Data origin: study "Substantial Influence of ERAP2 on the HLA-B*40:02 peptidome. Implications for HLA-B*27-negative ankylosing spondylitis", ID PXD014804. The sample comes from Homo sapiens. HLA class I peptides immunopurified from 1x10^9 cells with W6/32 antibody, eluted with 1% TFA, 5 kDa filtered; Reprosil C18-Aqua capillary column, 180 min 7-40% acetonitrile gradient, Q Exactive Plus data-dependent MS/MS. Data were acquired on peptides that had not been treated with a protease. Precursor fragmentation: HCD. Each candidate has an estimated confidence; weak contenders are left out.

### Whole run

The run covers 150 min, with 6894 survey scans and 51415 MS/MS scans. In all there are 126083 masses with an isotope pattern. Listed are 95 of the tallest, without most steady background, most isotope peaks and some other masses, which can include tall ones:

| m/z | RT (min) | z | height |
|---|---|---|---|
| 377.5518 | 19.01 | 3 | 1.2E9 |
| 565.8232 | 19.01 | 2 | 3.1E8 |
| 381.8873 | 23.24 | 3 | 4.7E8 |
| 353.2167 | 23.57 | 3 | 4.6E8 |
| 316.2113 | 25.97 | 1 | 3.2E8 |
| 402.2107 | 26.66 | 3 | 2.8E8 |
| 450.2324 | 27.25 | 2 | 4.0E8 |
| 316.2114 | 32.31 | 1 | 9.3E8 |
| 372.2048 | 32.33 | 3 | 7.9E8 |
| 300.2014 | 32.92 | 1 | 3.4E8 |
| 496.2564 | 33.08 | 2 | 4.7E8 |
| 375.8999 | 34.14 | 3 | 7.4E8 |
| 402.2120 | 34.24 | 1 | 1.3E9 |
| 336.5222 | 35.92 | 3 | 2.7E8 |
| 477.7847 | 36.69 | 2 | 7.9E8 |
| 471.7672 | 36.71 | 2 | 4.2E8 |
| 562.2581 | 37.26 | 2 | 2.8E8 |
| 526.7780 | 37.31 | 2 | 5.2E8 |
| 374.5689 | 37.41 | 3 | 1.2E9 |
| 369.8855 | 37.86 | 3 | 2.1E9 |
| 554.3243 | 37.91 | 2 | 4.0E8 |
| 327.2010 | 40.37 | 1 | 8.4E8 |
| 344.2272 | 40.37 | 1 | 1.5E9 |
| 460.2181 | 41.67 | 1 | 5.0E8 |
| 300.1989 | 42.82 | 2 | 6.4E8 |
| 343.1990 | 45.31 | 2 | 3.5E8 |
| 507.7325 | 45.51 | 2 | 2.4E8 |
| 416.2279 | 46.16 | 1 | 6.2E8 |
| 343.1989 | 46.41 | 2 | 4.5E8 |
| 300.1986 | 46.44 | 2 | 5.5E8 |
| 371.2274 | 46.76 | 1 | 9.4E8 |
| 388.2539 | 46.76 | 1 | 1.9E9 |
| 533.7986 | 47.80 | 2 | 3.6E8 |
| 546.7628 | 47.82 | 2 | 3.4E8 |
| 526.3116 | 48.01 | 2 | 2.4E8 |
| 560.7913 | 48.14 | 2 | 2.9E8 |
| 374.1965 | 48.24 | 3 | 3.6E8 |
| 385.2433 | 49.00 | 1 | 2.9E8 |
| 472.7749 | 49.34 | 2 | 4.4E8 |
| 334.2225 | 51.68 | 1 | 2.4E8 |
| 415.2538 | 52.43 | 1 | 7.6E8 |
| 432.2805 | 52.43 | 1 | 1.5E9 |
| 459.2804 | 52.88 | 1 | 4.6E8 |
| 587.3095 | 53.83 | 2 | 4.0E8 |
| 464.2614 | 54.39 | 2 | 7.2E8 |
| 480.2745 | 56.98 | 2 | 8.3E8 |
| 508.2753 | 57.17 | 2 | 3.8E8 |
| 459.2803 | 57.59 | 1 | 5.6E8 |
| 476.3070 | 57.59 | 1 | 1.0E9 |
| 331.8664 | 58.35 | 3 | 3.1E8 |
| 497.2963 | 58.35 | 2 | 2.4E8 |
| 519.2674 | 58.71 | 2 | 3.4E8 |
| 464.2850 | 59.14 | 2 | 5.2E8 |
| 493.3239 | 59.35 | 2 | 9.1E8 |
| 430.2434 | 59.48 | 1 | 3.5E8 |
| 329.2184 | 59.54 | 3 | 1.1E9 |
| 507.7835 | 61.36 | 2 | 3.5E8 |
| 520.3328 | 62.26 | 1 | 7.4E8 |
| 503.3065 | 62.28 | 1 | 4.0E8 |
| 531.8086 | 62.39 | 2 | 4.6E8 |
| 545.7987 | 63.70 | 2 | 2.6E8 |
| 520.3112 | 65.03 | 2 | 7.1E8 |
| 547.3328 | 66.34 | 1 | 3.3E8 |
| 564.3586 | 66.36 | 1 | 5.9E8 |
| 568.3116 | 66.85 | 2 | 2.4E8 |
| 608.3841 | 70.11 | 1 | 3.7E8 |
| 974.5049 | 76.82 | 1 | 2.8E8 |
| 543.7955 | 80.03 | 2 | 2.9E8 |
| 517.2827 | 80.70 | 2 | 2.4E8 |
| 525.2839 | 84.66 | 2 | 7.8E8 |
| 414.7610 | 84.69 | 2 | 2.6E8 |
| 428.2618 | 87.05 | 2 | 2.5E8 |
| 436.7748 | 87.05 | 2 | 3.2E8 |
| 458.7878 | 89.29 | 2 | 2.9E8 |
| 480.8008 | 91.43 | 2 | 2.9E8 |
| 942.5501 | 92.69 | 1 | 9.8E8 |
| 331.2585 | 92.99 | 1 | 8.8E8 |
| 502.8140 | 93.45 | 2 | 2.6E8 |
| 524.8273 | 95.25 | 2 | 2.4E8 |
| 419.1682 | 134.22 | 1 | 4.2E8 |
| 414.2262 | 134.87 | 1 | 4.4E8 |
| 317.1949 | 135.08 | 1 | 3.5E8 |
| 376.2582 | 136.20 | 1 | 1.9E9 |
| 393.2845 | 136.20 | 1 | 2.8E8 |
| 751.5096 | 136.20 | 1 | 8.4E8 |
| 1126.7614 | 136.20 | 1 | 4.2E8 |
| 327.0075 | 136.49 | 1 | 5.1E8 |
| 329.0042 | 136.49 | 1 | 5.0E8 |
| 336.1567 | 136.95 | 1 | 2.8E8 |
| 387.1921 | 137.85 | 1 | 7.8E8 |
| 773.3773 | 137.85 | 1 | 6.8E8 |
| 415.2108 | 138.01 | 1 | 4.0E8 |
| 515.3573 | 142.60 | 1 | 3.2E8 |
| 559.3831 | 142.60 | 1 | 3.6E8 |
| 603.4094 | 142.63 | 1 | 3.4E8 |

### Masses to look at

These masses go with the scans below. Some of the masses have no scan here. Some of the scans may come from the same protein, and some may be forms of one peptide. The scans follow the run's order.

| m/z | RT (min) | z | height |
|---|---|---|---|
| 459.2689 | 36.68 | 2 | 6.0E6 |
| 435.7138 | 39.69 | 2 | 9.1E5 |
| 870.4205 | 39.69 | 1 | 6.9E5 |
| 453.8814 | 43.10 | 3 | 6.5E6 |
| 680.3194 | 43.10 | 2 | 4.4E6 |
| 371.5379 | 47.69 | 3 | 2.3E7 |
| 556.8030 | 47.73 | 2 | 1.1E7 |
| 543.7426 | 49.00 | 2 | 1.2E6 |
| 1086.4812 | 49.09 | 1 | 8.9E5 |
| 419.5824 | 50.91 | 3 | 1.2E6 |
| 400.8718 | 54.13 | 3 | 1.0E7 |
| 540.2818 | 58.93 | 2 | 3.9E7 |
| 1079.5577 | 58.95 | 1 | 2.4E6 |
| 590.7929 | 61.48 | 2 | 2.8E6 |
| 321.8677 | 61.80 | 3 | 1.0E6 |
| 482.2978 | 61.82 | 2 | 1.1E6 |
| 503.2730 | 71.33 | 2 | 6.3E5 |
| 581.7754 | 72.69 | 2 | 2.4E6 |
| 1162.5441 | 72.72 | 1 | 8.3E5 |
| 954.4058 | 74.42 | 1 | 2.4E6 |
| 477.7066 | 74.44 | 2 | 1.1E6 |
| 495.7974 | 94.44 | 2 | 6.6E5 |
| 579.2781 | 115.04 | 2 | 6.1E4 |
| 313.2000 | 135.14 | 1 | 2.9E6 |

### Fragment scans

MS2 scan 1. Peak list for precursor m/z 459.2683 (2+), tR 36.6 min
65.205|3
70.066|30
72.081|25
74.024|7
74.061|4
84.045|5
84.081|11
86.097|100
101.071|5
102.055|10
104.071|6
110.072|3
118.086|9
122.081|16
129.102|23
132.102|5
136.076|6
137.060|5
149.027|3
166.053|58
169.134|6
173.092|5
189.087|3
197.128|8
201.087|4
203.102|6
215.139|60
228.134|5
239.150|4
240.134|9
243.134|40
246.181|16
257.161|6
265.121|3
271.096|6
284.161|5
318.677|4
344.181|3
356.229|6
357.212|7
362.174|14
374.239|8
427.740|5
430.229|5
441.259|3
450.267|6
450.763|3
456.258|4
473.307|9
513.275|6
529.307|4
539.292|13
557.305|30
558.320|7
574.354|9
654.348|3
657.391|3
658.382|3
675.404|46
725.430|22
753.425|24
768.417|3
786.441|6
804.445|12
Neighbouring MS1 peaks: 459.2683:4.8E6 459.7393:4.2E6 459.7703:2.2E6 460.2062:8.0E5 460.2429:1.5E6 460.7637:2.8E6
Matched peaks: 118.086 (y_1) | 246.181 (y_2) | 374.239 (y_3) | 473.307 (y_4) | 574.354 (y_5) | 675.404 (y_6) | 804.445 (y_7) | 243.134 (b_2) | 344.181 (b_3) | 356.229 (y_3-18) | 357.212 (y_3-17) | 657.391 (y_6-18) | 658.382 (y_6-17) | 786.441 (y_7-18) | 654.348 (b_6-18) | 215.139 (a_2) | 450.267 (prec-18(2+)) | 203.102 (TT internal) | 228.134 (VQ internal) | 257.161 (QK internal) | 430.229 (TTVQ internal) | 72.081 (Imm-V) | 74.061 (Imm-T) | 84.045 (Imm-E-18) | 84.081 (Imm-K-17) | 86.097 (Imm-L/I) | 101.071 (Imm-Q) | 102.055 (Imm-E)
Ranked matches:
* LETTVQKV: 0.99

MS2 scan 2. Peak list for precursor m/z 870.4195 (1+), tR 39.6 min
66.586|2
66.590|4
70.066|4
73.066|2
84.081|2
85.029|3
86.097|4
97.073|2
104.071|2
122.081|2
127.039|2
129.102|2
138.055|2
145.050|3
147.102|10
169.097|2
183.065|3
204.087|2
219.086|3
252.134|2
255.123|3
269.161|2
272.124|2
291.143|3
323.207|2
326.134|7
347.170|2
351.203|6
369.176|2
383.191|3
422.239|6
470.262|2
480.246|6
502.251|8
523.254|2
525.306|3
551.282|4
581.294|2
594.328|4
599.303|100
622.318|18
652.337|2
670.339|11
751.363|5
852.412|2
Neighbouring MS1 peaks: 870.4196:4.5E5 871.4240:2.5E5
Matched peaks: 502.251 (y_5) | 599.303 (y_6) | 670.339 (y_7) | 272.124 (b_3) | 369.176 (b_4) | 523.254 (b_6) | 622.318 (b_7) | 751.363 (b_8) | 581.294 (y_6-18) | 652.337 (y_7-18) | 594.328 (a_7) | 852.412 (prec-18) | 169.097 (AP internal) | 252.134 (PPG internal) | 351.203 (PPGV internal) | 383.191 (PGVE internal) | 480.246 (PPGVE internal) | 70.066 (Imm-P)
Ranked matches:
* AEAPPGVET: 0.99

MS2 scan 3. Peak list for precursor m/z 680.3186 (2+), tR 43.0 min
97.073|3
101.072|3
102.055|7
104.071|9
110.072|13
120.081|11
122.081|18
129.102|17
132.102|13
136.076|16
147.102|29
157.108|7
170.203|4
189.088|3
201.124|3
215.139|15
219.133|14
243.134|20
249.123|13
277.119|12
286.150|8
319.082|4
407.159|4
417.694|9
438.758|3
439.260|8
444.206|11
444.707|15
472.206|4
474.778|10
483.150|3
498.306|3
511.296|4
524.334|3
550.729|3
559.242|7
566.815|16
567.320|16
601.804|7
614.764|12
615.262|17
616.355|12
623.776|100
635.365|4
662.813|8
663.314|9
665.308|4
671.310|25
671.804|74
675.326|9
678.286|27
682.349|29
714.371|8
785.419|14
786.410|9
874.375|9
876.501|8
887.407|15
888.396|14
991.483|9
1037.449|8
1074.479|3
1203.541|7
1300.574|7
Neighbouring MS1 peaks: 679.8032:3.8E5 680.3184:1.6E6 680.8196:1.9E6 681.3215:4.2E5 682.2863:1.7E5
Matched peaks: 132.102 (y_1) | 219.133 (y_2) | 682.349 (y_6) | 1074.479 (y_9) | 286.150 (b_2) | 678.286 (b_5) | 417.694 (b_6(2+)) | 614.764 (b_10(2+)) | 201.124 (y_2-18) | 472.206 (y_8-17(2+)) | 874.375 (b_7-17) | 1037.449 (b_8-17) | 671.310 (prec-18(2+)) | 671.804 (prec-17(2+)) | 102.055 (Imm-E) | 136.076 (Imm-Y) | 615.262 (b_10(2+) isotope)
Ranked matches:
* RENYDRGYSSL: 0.99

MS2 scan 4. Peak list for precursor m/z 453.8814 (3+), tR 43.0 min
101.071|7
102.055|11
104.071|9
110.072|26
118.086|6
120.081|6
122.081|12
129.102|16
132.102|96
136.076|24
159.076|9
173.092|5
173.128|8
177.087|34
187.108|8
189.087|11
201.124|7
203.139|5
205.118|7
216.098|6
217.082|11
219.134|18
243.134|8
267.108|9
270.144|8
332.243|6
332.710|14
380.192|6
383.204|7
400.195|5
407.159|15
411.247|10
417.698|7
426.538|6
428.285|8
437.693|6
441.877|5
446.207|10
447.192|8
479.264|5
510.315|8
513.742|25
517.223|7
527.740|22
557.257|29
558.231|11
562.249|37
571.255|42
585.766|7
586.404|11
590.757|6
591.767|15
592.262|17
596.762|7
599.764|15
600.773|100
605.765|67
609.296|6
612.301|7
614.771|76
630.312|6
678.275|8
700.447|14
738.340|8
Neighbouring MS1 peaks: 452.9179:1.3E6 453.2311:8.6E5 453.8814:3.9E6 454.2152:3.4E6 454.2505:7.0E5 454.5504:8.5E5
The same neutral mass as scan 3, at another charge and at about the same time. Shared peaks include that scan's b_6(2+), b_10(2+), y_1 and y_2.
Matched peaks: 132.102 (y_1) | 219.134 (y_2) | 400.195 (b_3) | 417.698 (b_6(2+)) | 446.207 (b_7(2+)) | 527.740 (b_8(2+)) | 571.255 (b_9(2+)) | 614.771 (b_10(2+)) | 201.124 (y_2-18) | 437.693 (b_7-17(2+)) | 562.249 (b_9-18(2+)) | 605.765 (b_10-18(2+)) | 407.159 (ENY internal) | 102.055 (Imm-E) | 136.076 (Imm-Y)
Ranked matches:
* RENYDRGYSSL: 0.99
Probably co-isolated: REPPEELVHRV (3+, m/z 454.25): 118.086 (y_1) | 383.204 (b_3) | 411.247 (y_3) | 510.315 (y_4) | 609.296 (b_5) | 738.340 (b_6)

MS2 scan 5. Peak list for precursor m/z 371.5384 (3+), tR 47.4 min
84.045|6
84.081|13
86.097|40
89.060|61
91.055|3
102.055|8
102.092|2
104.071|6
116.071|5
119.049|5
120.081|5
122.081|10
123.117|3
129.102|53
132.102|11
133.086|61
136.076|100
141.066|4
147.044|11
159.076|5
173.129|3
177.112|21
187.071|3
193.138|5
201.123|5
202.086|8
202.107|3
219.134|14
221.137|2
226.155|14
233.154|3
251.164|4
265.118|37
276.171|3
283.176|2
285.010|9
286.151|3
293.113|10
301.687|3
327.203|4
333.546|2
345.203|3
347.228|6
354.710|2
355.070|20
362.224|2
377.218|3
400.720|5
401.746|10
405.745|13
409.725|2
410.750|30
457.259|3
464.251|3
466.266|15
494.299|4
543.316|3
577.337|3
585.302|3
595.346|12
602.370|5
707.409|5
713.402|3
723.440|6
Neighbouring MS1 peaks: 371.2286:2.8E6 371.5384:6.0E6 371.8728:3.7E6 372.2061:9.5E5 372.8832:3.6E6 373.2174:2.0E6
Matched peaks: 132.102 (y_1) | 219.134 (y_2) | 347.228 (y_3) | 494.299 (y_4) | 595.346 (y_5) | 723.440 (y_6) | 362.224 (y_6(2+)) | 410.750 (y_7(2+)) | 293.113 (b_2) | 201.123 (y_2-18) | 577.337 (y_5-18) | 401.746 (y_7-18(2+)) | 466.266 (y_8-18(2+)) | 265.118 (a_2) | 226.155 (PK internal) | 276.171 (FK internal) | 327.203 (PKT internal) | 377.218 (KTF internal) | 464.251 (TFKS internal) | 602.370 (PKTFK internal) | 84.045 (Imm-E-18) | 84.081 (Imm-K-17) | 86.097 (Imm-L/I) | 102.055 (Imm-E) | 120.081 (Imm-F) | 136.076 (Imm-Y)
Ranked matches:
* YEPKTFKSL: 0.99

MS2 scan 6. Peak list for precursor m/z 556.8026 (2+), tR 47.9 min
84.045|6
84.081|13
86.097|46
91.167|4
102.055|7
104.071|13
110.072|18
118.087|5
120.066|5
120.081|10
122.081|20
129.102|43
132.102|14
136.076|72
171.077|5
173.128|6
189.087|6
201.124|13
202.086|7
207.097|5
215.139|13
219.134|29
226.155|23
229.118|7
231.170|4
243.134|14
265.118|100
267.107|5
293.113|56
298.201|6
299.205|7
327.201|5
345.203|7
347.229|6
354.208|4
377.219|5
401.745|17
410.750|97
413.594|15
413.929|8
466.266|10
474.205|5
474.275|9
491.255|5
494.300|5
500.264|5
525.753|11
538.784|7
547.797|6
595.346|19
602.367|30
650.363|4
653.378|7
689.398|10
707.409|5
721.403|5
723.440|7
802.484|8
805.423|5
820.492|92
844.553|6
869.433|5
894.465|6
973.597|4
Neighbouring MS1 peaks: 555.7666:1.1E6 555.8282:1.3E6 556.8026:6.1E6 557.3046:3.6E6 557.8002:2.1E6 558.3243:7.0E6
Same neutral mass as scan 5, at another charge and at about the same time. The peaks in common include scan 5's b_2, y_1, y_2, y_3, y_4, y_5, y_6 and y_7(2+).
Matched peaks: 132.102 (y_1) | 219.134 (y_2) | 347.229 (y_3) | 494.300 (y_4) | 595.346 (y_5) | 723.440 (y_6) | 820.492 (y_7) | 410.750 (y_7(2+)) | 293.113 (b_2) | 894.465 (b_7) | 491.255 (b_8(2+)) | 201.124 (y_2-18) | 802.484 (y_7-18) | 401.745 (y_7-18(2+)) | 466.266 (y_8-18(2+)) | 265.118 (a_2) | 547.797 (prec-18(2+)) | 226.155 (PK internal) | 327.201 (PKT internal) | 377.219 (KTF internal) | 602.367 (PKTFK internal) | 689.398 (PKTFKS internal) | 84.045 (Imm-E-18) | 84.081 (Imm-K-17) | 86.097 (Imm-L/I) | 102.055 (Imm-E) | 120.081 (Imm-F) | 136.076 (Imm-Y)
Ranked matches:
* YEPKTFKSL: 0.99

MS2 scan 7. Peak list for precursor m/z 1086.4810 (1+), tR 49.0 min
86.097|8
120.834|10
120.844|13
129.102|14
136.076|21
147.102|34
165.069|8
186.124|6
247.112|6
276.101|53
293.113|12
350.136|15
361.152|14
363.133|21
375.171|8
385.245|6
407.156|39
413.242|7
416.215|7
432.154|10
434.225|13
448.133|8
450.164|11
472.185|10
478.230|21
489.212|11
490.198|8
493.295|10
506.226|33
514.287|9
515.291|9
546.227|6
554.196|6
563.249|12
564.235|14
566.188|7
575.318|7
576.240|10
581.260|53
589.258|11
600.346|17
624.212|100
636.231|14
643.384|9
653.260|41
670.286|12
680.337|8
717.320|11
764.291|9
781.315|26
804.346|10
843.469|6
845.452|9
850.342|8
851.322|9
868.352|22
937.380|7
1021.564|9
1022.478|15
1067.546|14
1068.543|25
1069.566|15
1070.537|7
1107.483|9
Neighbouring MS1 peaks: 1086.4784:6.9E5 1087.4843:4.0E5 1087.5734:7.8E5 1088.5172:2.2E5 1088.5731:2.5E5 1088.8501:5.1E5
Matched peaks: 434.225 (y_4) | 581.260 (y_5) | 293.113 (b_2) | 407.156 (b_3) | 506.226 (b_4) | 653.260 (b_5) | 781.315 (b_6) | 868.352 (b_7) | 416.215 (y_4-18) | 563.249 (y_5-18) | 564.235 (y_5-17) | 589.258 (b_5-64) | 636.231 (b_5-17) | 717.320 (b_6-64) | 764.291 (b_6-17) | 850.342 (b_7-18) | 851.322 (b_7-17) | 937.380 (b_8-18) | 478.230 (a_4) | 1022.478 (prec-64) | 361.152 (NVM[+15.9949] internal) | 363.133 (M[+15.9949]QS internal) | 375.171 (VM[+15.9949]Q internal) | 450.164 (M[+15.9949]QSS internal) | 489.212 (NVM[+15.9949]Q internal) | 490.198 (ENVM[+15.9949] internal) | 86.097 (Imm-L/I) | 136.076 (Imm-Y)
Ranked matches:
* YENVM[+15.9949]QSSL: 0.99

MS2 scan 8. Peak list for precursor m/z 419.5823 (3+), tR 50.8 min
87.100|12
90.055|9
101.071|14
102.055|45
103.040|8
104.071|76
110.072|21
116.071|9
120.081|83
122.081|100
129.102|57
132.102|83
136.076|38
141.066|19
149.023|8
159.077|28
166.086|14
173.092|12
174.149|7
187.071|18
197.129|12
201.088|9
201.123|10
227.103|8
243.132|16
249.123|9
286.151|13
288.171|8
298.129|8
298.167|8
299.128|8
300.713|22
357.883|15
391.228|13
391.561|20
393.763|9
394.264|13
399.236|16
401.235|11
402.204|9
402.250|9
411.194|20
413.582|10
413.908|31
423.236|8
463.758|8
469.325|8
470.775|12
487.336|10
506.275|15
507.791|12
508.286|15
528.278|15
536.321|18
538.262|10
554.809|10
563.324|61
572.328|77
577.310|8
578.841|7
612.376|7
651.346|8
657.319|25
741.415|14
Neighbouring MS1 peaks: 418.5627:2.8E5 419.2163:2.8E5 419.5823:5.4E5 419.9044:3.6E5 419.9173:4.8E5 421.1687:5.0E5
Matched peaks: 132.102 (y_1) | 487.336 (y_4) | 300.713 (y_5(2+)) | 286.151 (b_2) | 399.236 (b_3) | 528.278 (b_4) | 657.319 (b_5) | 463.758 (b_7(2+)) | 563.324 (b_9(2+)) | 469.325 (y_4-18) | 554.809 (b_9-17(2+)) | 413.582 (prec-18(3+)) | 413.908 (prec-17(3+)) | 102.055 (Imm-E)
Ranked matches:
* RELEEIRAKL: 0.99

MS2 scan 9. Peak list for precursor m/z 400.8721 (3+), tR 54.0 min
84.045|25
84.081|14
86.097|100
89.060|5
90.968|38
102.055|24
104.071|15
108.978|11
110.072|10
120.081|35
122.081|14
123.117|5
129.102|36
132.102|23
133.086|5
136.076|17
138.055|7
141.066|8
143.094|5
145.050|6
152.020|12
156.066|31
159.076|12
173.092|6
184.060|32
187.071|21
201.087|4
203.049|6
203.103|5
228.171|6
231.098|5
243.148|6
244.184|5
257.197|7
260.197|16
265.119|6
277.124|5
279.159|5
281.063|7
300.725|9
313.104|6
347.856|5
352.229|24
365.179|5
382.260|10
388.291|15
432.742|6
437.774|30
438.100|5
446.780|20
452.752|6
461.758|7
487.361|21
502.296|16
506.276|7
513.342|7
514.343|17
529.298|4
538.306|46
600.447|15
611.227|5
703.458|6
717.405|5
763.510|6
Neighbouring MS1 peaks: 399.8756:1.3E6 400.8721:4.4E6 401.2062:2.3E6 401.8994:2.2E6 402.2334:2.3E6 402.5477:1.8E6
Matched peaks: no ion series assigned
Ranked matches: unidentified

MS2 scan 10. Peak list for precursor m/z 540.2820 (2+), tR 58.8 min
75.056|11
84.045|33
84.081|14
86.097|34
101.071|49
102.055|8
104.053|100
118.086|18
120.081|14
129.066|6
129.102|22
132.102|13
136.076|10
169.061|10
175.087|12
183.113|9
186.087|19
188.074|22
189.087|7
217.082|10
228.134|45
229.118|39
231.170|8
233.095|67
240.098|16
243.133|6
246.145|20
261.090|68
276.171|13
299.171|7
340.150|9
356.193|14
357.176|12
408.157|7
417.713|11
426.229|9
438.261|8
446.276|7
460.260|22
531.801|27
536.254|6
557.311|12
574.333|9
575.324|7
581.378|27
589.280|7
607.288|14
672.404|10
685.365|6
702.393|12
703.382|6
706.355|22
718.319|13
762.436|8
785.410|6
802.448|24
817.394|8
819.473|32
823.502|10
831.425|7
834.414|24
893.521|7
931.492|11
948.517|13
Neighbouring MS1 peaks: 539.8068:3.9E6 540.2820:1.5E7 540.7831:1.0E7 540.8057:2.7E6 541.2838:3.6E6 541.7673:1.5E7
Matched peaks: 118.086 (y_1) | 246.145 (y_2) | 672.404 (y_6) | 819.473 (y_7) | 948.517 (y_8) | 261.090 (b_2) | 408.157 (b_3) | 536.254 (b_4) | 607.288 (b_5) | 706.355 (b_6) | 834.414 (b_7) | 417.713 (b_7(2+)) | 228.134 (y_2-18) | 229.118 (y_2-17) | 356.193 (y_3-18) | 357.176 (y_3-17) | 802.448 (y_7-17) | 931.492 (y_8-17) | 589.280 (b_5-18) | 817.394 (b_7-17) | 233.095 (a_2) | 276.171 (FK internal) | 299.171 (AVQ internal) | 446.276 (FKAV internal) | 84.045 (Imm-E-18) | 84.081 (Imm-K-17) | 101.071 (Imm-Q) | 102.055 (Imm-E) | 104.053 (Imm-M) | 120.081 (Imm-F)
Ranked matches:
* MEFKAVQQV: 0.99

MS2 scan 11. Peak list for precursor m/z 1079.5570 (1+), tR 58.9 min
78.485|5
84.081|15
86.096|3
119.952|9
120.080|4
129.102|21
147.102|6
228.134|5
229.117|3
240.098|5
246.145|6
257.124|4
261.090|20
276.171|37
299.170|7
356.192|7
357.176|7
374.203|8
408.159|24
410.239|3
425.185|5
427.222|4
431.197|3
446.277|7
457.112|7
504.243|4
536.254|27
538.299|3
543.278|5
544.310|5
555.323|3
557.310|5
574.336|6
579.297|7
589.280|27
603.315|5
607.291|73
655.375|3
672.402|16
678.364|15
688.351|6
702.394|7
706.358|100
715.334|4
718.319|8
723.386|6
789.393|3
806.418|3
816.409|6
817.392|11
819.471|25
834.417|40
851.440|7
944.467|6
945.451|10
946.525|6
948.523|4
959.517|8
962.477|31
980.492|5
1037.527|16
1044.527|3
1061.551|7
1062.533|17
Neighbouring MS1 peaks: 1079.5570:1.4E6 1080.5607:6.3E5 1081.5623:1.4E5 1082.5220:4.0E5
Same neutral mass as scan 10, at another charge and at about the same time. Shared peaks include that scan's b_4, b_5, b_6, b_7, y_2, y_6, y_7 and y_8.
Matched peaks: 246.145 (y_2) | 374.203 (y_3) | 544.310 (y_5) | 672.402 (y_6) | 819.471 (y_7) | 948.523 (y_8) | 261.090 (b_2) | 408.159 (b_3) | 536.254 (b_4) | 607.291 (b_5) | 706.358 (b_6) | 834.417 (b_7) | 962.477 (b_8) | 228.134 (y_2-18) | 356.192 (y_3-18) | 655.375 (y_6-17) | 589.280 (b_5-18) | 688.351 (b_6-18) | 816.409 (b_7-18) | 817.392 (b_7-17) | 944.467 (b_8-18) | 945.451 (b_8-17) | 579.297 (a_5) | 678.364 (a_6) | 806.418 (a_7) | 1061.551 (prec-18) | 1062.533 (prec-17) | 257.124 (QQ internal) | 276.171 (FK internal) | 299.170 (AVQ internal) | 446.277 (FKAV internal) | 84.081 (Imm-K-17) | 120.080 (Imm-F)
Ranked matches:
* MEFKAVQQV: 0.99

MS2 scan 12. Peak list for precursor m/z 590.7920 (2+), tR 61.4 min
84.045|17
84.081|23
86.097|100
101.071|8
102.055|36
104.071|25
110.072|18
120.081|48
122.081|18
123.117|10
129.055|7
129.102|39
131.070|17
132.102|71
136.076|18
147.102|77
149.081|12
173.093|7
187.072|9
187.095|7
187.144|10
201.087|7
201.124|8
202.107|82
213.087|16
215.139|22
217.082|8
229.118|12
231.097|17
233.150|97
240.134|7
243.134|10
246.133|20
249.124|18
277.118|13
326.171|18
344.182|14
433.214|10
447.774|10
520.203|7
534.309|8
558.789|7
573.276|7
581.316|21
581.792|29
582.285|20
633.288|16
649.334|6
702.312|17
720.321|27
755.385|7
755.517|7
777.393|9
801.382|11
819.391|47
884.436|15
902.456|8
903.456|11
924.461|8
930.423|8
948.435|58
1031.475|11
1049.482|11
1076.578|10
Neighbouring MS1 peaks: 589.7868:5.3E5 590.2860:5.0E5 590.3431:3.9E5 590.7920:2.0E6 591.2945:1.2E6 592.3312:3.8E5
Matched peaks: 132.102 (y_1) | 233.150 (y_2) | 520.203 (b_4) | 633.288 (b_5) | 720.321 (b_6) | 819.391 (b_7) | 948.435 (b_8) | 1049.482 (b_9) | 215.139 (y_2-18) | 344.182 (y_3-18) | 240.134 (b_2-18) | 702.312 (b_6-18) | 801.382 (b_7-18) | 884.436 (b_8-64) | 930.423 (b_8-18) | 1031.475 (b_9-18) | 558.789 (prec-64(2+)) | 581.792 (prec-18(2+)) | 582.285 (prec-17(2+)) | 201.124 (LS internal) | 213.087 (ET-18 internal) | 229.118 (DL internal) | 231.097 (ET internal) | 84.045 (Imm-E-18) | 84.081 (Imm-K-17) | 86.097 (Imm-L/I) | 102.055 (Imm-E)
Ranked matches:
* KEM[+15.9949]DLSVETL: 0.99

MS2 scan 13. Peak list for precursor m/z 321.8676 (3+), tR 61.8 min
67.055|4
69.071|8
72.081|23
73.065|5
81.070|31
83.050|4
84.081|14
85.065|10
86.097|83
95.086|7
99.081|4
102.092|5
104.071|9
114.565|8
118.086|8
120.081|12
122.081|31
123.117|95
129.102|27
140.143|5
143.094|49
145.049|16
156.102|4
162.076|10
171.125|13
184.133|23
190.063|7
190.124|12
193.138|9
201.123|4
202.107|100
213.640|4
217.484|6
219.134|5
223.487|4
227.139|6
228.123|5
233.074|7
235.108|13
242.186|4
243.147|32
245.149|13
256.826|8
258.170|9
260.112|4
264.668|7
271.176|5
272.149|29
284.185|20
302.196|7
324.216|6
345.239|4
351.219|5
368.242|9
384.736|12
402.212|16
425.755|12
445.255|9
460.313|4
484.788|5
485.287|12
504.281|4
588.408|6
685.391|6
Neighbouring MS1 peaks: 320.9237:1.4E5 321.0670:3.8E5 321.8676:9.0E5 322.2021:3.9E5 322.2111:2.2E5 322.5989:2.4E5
Matched peaks: 118.086 (y_1) | 219.134 (y_2) | 460.313 (y_4) | 588.408 (y_5) | 368.242 (y_6(2+)) | 425.755 (y_7(2+)) | 504.281 (b_4) | 201.123 (a_2) | 72.081 (Imm-V) | 84.081 (Imm-K-17) | 86.097 (Imm-L/I) | 120.081 (Imm-F)
Ranked matches:
* IDFKIKTV: 0.99

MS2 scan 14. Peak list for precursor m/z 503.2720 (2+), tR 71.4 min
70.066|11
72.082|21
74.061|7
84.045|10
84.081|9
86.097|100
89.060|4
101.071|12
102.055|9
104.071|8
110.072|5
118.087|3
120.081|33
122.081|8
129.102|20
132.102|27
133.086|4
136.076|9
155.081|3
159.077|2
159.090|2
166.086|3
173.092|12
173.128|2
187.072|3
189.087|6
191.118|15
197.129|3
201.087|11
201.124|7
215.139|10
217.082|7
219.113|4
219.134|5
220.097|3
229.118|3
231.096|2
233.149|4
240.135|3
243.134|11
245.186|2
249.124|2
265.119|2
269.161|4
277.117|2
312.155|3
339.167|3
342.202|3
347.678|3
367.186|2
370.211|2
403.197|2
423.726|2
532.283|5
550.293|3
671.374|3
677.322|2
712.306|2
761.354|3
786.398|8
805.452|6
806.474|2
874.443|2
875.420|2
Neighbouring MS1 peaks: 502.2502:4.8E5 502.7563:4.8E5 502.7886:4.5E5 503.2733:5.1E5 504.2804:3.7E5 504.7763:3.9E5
Matched peaks: 132.102 (y_1) | 245.186 (y_2) | 805.452 (y_6) | 201.087 (b_2) | 761.354 (b_6) | 874.443 (b_7) | 173.092 (a_2) | 84.045 (Imm-E-18) | 86.097 (Imm-L/I) | 101.071 (Imm-Q) | 102.055 (Imm-E) | 120.081 (Imm-F)
Ranked matches:
* AEQERFLL: 0.50
* something else: 0.50

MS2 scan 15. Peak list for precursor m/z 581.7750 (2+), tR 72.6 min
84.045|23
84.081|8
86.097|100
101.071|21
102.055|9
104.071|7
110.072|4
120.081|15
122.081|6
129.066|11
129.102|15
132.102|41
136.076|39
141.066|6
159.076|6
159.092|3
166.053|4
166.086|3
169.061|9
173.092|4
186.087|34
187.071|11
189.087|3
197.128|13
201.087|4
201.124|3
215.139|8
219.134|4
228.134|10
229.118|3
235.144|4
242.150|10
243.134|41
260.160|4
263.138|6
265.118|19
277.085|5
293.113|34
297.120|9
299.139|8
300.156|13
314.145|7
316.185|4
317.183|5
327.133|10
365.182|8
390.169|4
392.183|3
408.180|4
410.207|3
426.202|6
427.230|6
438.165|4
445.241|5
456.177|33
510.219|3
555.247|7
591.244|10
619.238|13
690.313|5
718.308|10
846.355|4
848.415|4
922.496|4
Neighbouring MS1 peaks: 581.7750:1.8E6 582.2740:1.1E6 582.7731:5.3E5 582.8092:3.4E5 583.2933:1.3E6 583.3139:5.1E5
Matched peaks: 132.102 (y_1) | 260.160 (y_2) | 317.183 (y_3) | 445.241 (y_4) | 293.113 (b_2) | 456.177 (b_3) | 619.238 (b_4) | 718.308 (b_5) | 242.150 (y_2-18) | 243.134 (y_2-17) | 300.156 (y_3-17) | 427.230 (y_4-18) | 438.165 (b_3-18) | 265.118 (a_2) | 591.244 (a_4) | 690.313 (a_5) | 186.087 (QG internal) | 228.134 (VQ internal) | 235.144 (YV-28 internal) | 263.138 (YV internal) | 299.139 (YY-28 internal) | 314.145 (QGQ internal) | 327.133 (YY internal) | 426.202 (YYV internal) | 555.247 (EYYV internal) | 84.045 (Imm-E-18) | 86.097 (Imm-L/I) | 101.071 (Imm-Q) | 102.055 (Imm-E) | 136.076 (Imm-Y)
Ranked matches:
* YEYYVQGQI: 0.99

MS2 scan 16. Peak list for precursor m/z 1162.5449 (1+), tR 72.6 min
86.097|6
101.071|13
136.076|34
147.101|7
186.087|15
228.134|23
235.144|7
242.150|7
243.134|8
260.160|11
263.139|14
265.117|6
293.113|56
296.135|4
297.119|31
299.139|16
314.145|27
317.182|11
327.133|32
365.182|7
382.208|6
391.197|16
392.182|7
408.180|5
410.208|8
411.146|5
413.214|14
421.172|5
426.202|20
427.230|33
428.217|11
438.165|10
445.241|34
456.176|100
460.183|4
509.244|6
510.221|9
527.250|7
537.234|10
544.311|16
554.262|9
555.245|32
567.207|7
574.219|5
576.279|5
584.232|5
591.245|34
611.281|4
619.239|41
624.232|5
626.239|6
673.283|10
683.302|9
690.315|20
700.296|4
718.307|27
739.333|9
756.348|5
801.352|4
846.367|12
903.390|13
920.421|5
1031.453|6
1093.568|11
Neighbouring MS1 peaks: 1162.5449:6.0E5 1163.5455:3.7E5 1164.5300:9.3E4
Same neutral mass as scan 15, in a different charge state and at about the same time. Shared peaks include scan 15's b_2, b_3, b_4, b_5, y_2, y_3 and y_4.
Matched peaks: 260.160 (y_2) | 317.182 (y_3) | 445.241 (y_4) | 544.311 (y_5) | 293.113 (b_2) | 456.176 (b_3) | 619.239 (b_4) | 718.307 (b_5) | 846.367 (b_6) | 903.390 (b_7) | 1031.453 (b_8) | 242.150 (y_2-18) | 427.230 (y_4-18) | 428.217 (y_4-17) | 700.296 (b_5-18) | 265.117 (a_2) | 591.245 (a_4) | 690.315 (a_5) | 186.087 (QG internal) | 228.134 (VQ internal) | 235.144 (YV-28 internal) | 263.139 (YV internal) | 299.139 (YY-28 internal) | 314.145 (QGQ internal) | 327.133 (YY internal) | 391.197 (YVQ internal) | 413.214 (VQGQ internal) | 426.202 (YYV internal) | 554.262 (YYVQ internal) | 555.245 (EYYV internal) | 86.097 (Imm-L/I) | 101.071 (Imm-Q) | 136.076 (Imm-Y)
Ranked matches:
* YEYYVQGQI: 0.99

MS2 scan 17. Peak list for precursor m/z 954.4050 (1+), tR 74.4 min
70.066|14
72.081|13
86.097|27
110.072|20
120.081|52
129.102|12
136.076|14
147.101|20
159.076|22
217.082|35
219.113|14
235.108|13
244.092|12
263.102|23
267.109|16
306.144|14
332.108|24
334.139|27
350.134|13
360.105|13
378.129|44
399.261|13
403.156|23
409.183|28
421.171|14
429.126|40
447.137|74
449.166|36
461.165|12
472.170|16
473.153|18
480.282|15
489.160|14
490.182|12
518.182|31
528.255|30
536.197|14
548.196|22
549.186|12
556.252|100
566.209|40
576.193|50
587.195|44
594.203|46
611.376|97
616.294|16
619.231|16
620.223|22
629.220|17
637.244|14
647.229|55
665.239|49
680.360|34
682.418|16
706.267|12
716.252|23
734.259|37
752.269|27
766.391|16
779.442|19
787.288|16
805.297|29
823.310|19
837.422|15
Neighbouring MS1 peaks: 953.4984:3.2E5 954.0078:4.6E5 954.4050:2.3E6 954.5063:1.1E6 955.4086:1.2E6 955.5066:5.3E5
Matched peaks: 217.082 (b_2) | 332.108 (b_3) | 447.137 (b_4) | 594.203 (b_5) | 665.239 (b_6) | 752.269 (b_7) | 823.310 (b_8) | 429.126 (b_4-18) | 576.193 (b_5-18) | 647.229 (b_6-18) | 734.259 (b_7-18) | 805.297 (b_8-18) | 566.209 (a_5) | 637.244 (a_6) | 306.144 (FAS internal) | 334.139 (DFA internal) | 360.105 (EDD internal) | 378.129 (DDF internal) | 421.171 (DFAS internal) | 449.166 (DDFA internal) | 86.097 (Imm-L/I) | 120.081 (Imm-F)
Ranked matches:
* SEDDFASAL: 0.99

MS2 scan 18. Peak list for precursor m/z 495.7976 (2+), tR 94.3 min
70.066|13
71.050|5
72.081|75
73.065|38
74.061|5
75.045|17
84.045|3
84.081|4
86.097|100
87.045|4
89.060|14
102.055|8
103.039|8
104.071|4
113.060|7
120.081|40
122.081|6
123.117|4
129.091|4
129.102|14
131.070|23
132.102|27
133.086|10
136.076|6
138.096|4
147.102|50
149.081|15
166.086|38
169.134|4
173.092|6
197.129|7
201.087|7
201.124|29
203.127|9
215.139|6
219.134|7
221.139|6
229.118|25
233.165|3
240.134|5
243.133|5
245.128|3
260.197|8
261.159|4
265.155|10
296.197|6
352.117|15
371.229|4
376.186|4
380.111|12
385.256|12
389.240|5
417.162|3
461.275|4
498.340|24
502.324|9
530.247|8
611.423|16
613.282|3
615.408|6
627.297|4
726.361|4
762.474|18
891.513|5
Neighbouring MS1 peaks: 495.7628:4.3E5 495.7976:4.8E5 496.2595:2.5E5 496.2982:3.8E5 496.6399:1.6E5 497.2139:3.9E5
Matched peaks: 132.102 (y_1) | 260.197 (y_2) | 389.240 (y_3) | 502.324 (y_4) | 615.408 (y_5) | 762.474 (y_6) | 891.513 (y_7) | 229.118 (b_2) | 376.186 (b_3) | 371.229 (y_3-18) | 201.124 (a_2) | 215.139 (LE-28 internal) | 233.165 (FL-28 internal) | 243.133 (LE internal) | 261.159 (FL internal) | 72.081 (Imm-V) | 84.045 (Imm-E-18) | 84.081 (Imm-K-17) | 86.097 (Imm-L/I) | 102.055 (Imm-E) | 120.081 (Imm-F)
Ranked matches:
* VEFLLEKL: 0.99

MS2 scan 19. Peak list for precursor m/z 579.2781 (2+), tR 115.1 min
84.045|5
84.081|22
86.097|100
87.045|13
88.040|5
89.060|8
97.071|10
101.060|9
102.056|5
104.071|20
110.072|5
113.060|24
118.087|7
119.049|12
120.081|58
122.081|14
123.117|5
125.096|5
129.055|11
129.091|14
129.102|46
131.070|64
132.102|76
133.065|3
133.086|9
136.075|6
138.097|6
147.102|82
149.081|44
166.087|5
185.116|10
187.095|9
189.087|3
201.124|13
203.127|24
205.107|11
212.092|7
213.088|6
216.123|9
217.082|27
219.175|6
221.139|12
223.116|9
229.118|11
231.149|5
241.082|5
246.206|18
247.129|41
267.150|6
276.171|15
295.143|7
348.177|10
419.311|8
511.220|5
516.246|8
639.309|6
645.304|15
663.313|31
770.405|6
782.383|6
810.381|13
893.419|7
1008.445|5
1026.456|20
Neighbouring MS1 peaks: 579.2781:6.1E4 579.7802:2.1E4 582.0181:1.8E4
Matched peaks: 132.102 (y_1) | 247.129 (y_2) | 348.177 (y_3) | 770.405 (y_6) | 241.082 (b_2) | 516.246 (b_4) | 663.313 (b_5) | 810.381 (b_6) | 1026.456 (b_8) | 229.118 (y_2-18) | 645.304 (b_5-18) | 893.419 (b_7-18) | 1008.445 (b_8-18) | 84.045 (a_1) | 213.088 (a_2) | 782.383 (a_6) | 511.220 (FFTD internal) | 84.081 (Imm-K-17) | 86.097 (Imm-L/I) | 88.040 (Imm-D) | 102.056 (Imm-E) | 120.081 (Imm-F)
Ranked matches:
* [-17.0265]-QEFKFFTDL: 0.99

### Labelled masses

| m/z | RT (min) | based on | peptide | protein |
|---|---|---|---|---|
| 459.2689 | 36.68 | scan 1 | LETTVQKV | SART1 |
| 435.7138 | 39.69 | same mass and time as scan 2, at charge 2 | AEAPPGVET | IST1 |
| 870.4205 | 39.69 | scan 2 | AEAPPGVET | IST1 |
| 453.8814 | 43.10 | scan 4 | RENYDRGYSSL | DDX5 |
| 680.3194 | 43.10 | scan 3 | RENYDRGYSSL | DDX5 |
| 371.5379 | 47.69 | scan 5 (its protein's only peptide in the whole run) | YEPKTFKSL | MRPL20 (rests on one peptide) |
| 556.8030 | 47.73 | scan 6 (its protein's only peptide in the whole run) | YEPKTFKSL | MRPL20 (rests on one peptide) |
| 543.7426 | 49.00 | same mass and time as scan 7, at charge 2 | YENVM[+15.9949]QSSL | TTC14 |
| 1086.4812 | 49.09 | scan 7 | YENVM[+15.9949]QSSL | TTC14 |
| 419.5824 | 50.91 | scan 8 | RELEEIRAKL | SART1 |
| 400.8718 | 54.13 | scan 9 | not assigned | - |
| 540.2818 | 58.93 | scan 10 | MEFKAVQQV | POMP |
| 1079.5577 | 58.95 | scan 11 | MEFKAVQQV | POMP |
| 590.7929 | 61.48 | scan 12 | KEM[+15.9949]DLSVETL | BORCS5 |
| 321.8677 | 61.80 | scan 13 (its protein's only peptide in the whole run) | IDFKIKTV | RAB10 (rests on one peptide) |
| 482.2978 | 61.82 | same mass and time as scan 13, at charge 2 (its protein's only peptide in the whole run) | IDFKIKTV | RAB10 (rests on one peptide) |
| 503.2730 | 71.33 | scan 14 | AEQERFLL (uncertain) | NUP133, if the peptide is right |
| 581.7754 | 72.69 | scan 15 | YEYYVQGQI | NUP133 |
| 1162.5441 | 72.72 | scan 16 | YEYYVQGQI | NUP133 |
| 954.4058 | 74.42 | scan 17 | SEDDFASAL | TTC14 |
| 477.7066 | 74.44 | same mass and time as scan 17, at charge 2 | SEDDFASAL | TTC14 |
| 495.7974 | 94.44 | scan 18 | VEFLLEKL | TTC14 |
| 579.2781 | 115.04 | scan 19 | [-17.0265]-QEFKFFTDL | ZFC3H1 |
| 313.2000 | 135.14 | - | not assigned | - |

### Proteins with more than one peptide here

- Scans 1 and 8: 2 peptides of U4/U6.U5 tri-snRNP-associated protein 1 (SART1, O43290). These scans cover residues 363-372 and 651-658 of its 800 residues.
- Scans 7, 17 and 18: 3 peptides of Tetratricopeptide repeat protein 14 (TTC14, Q96N46). These scans cover residues 247-255, 263-270 and 290-298 of its 770 residues.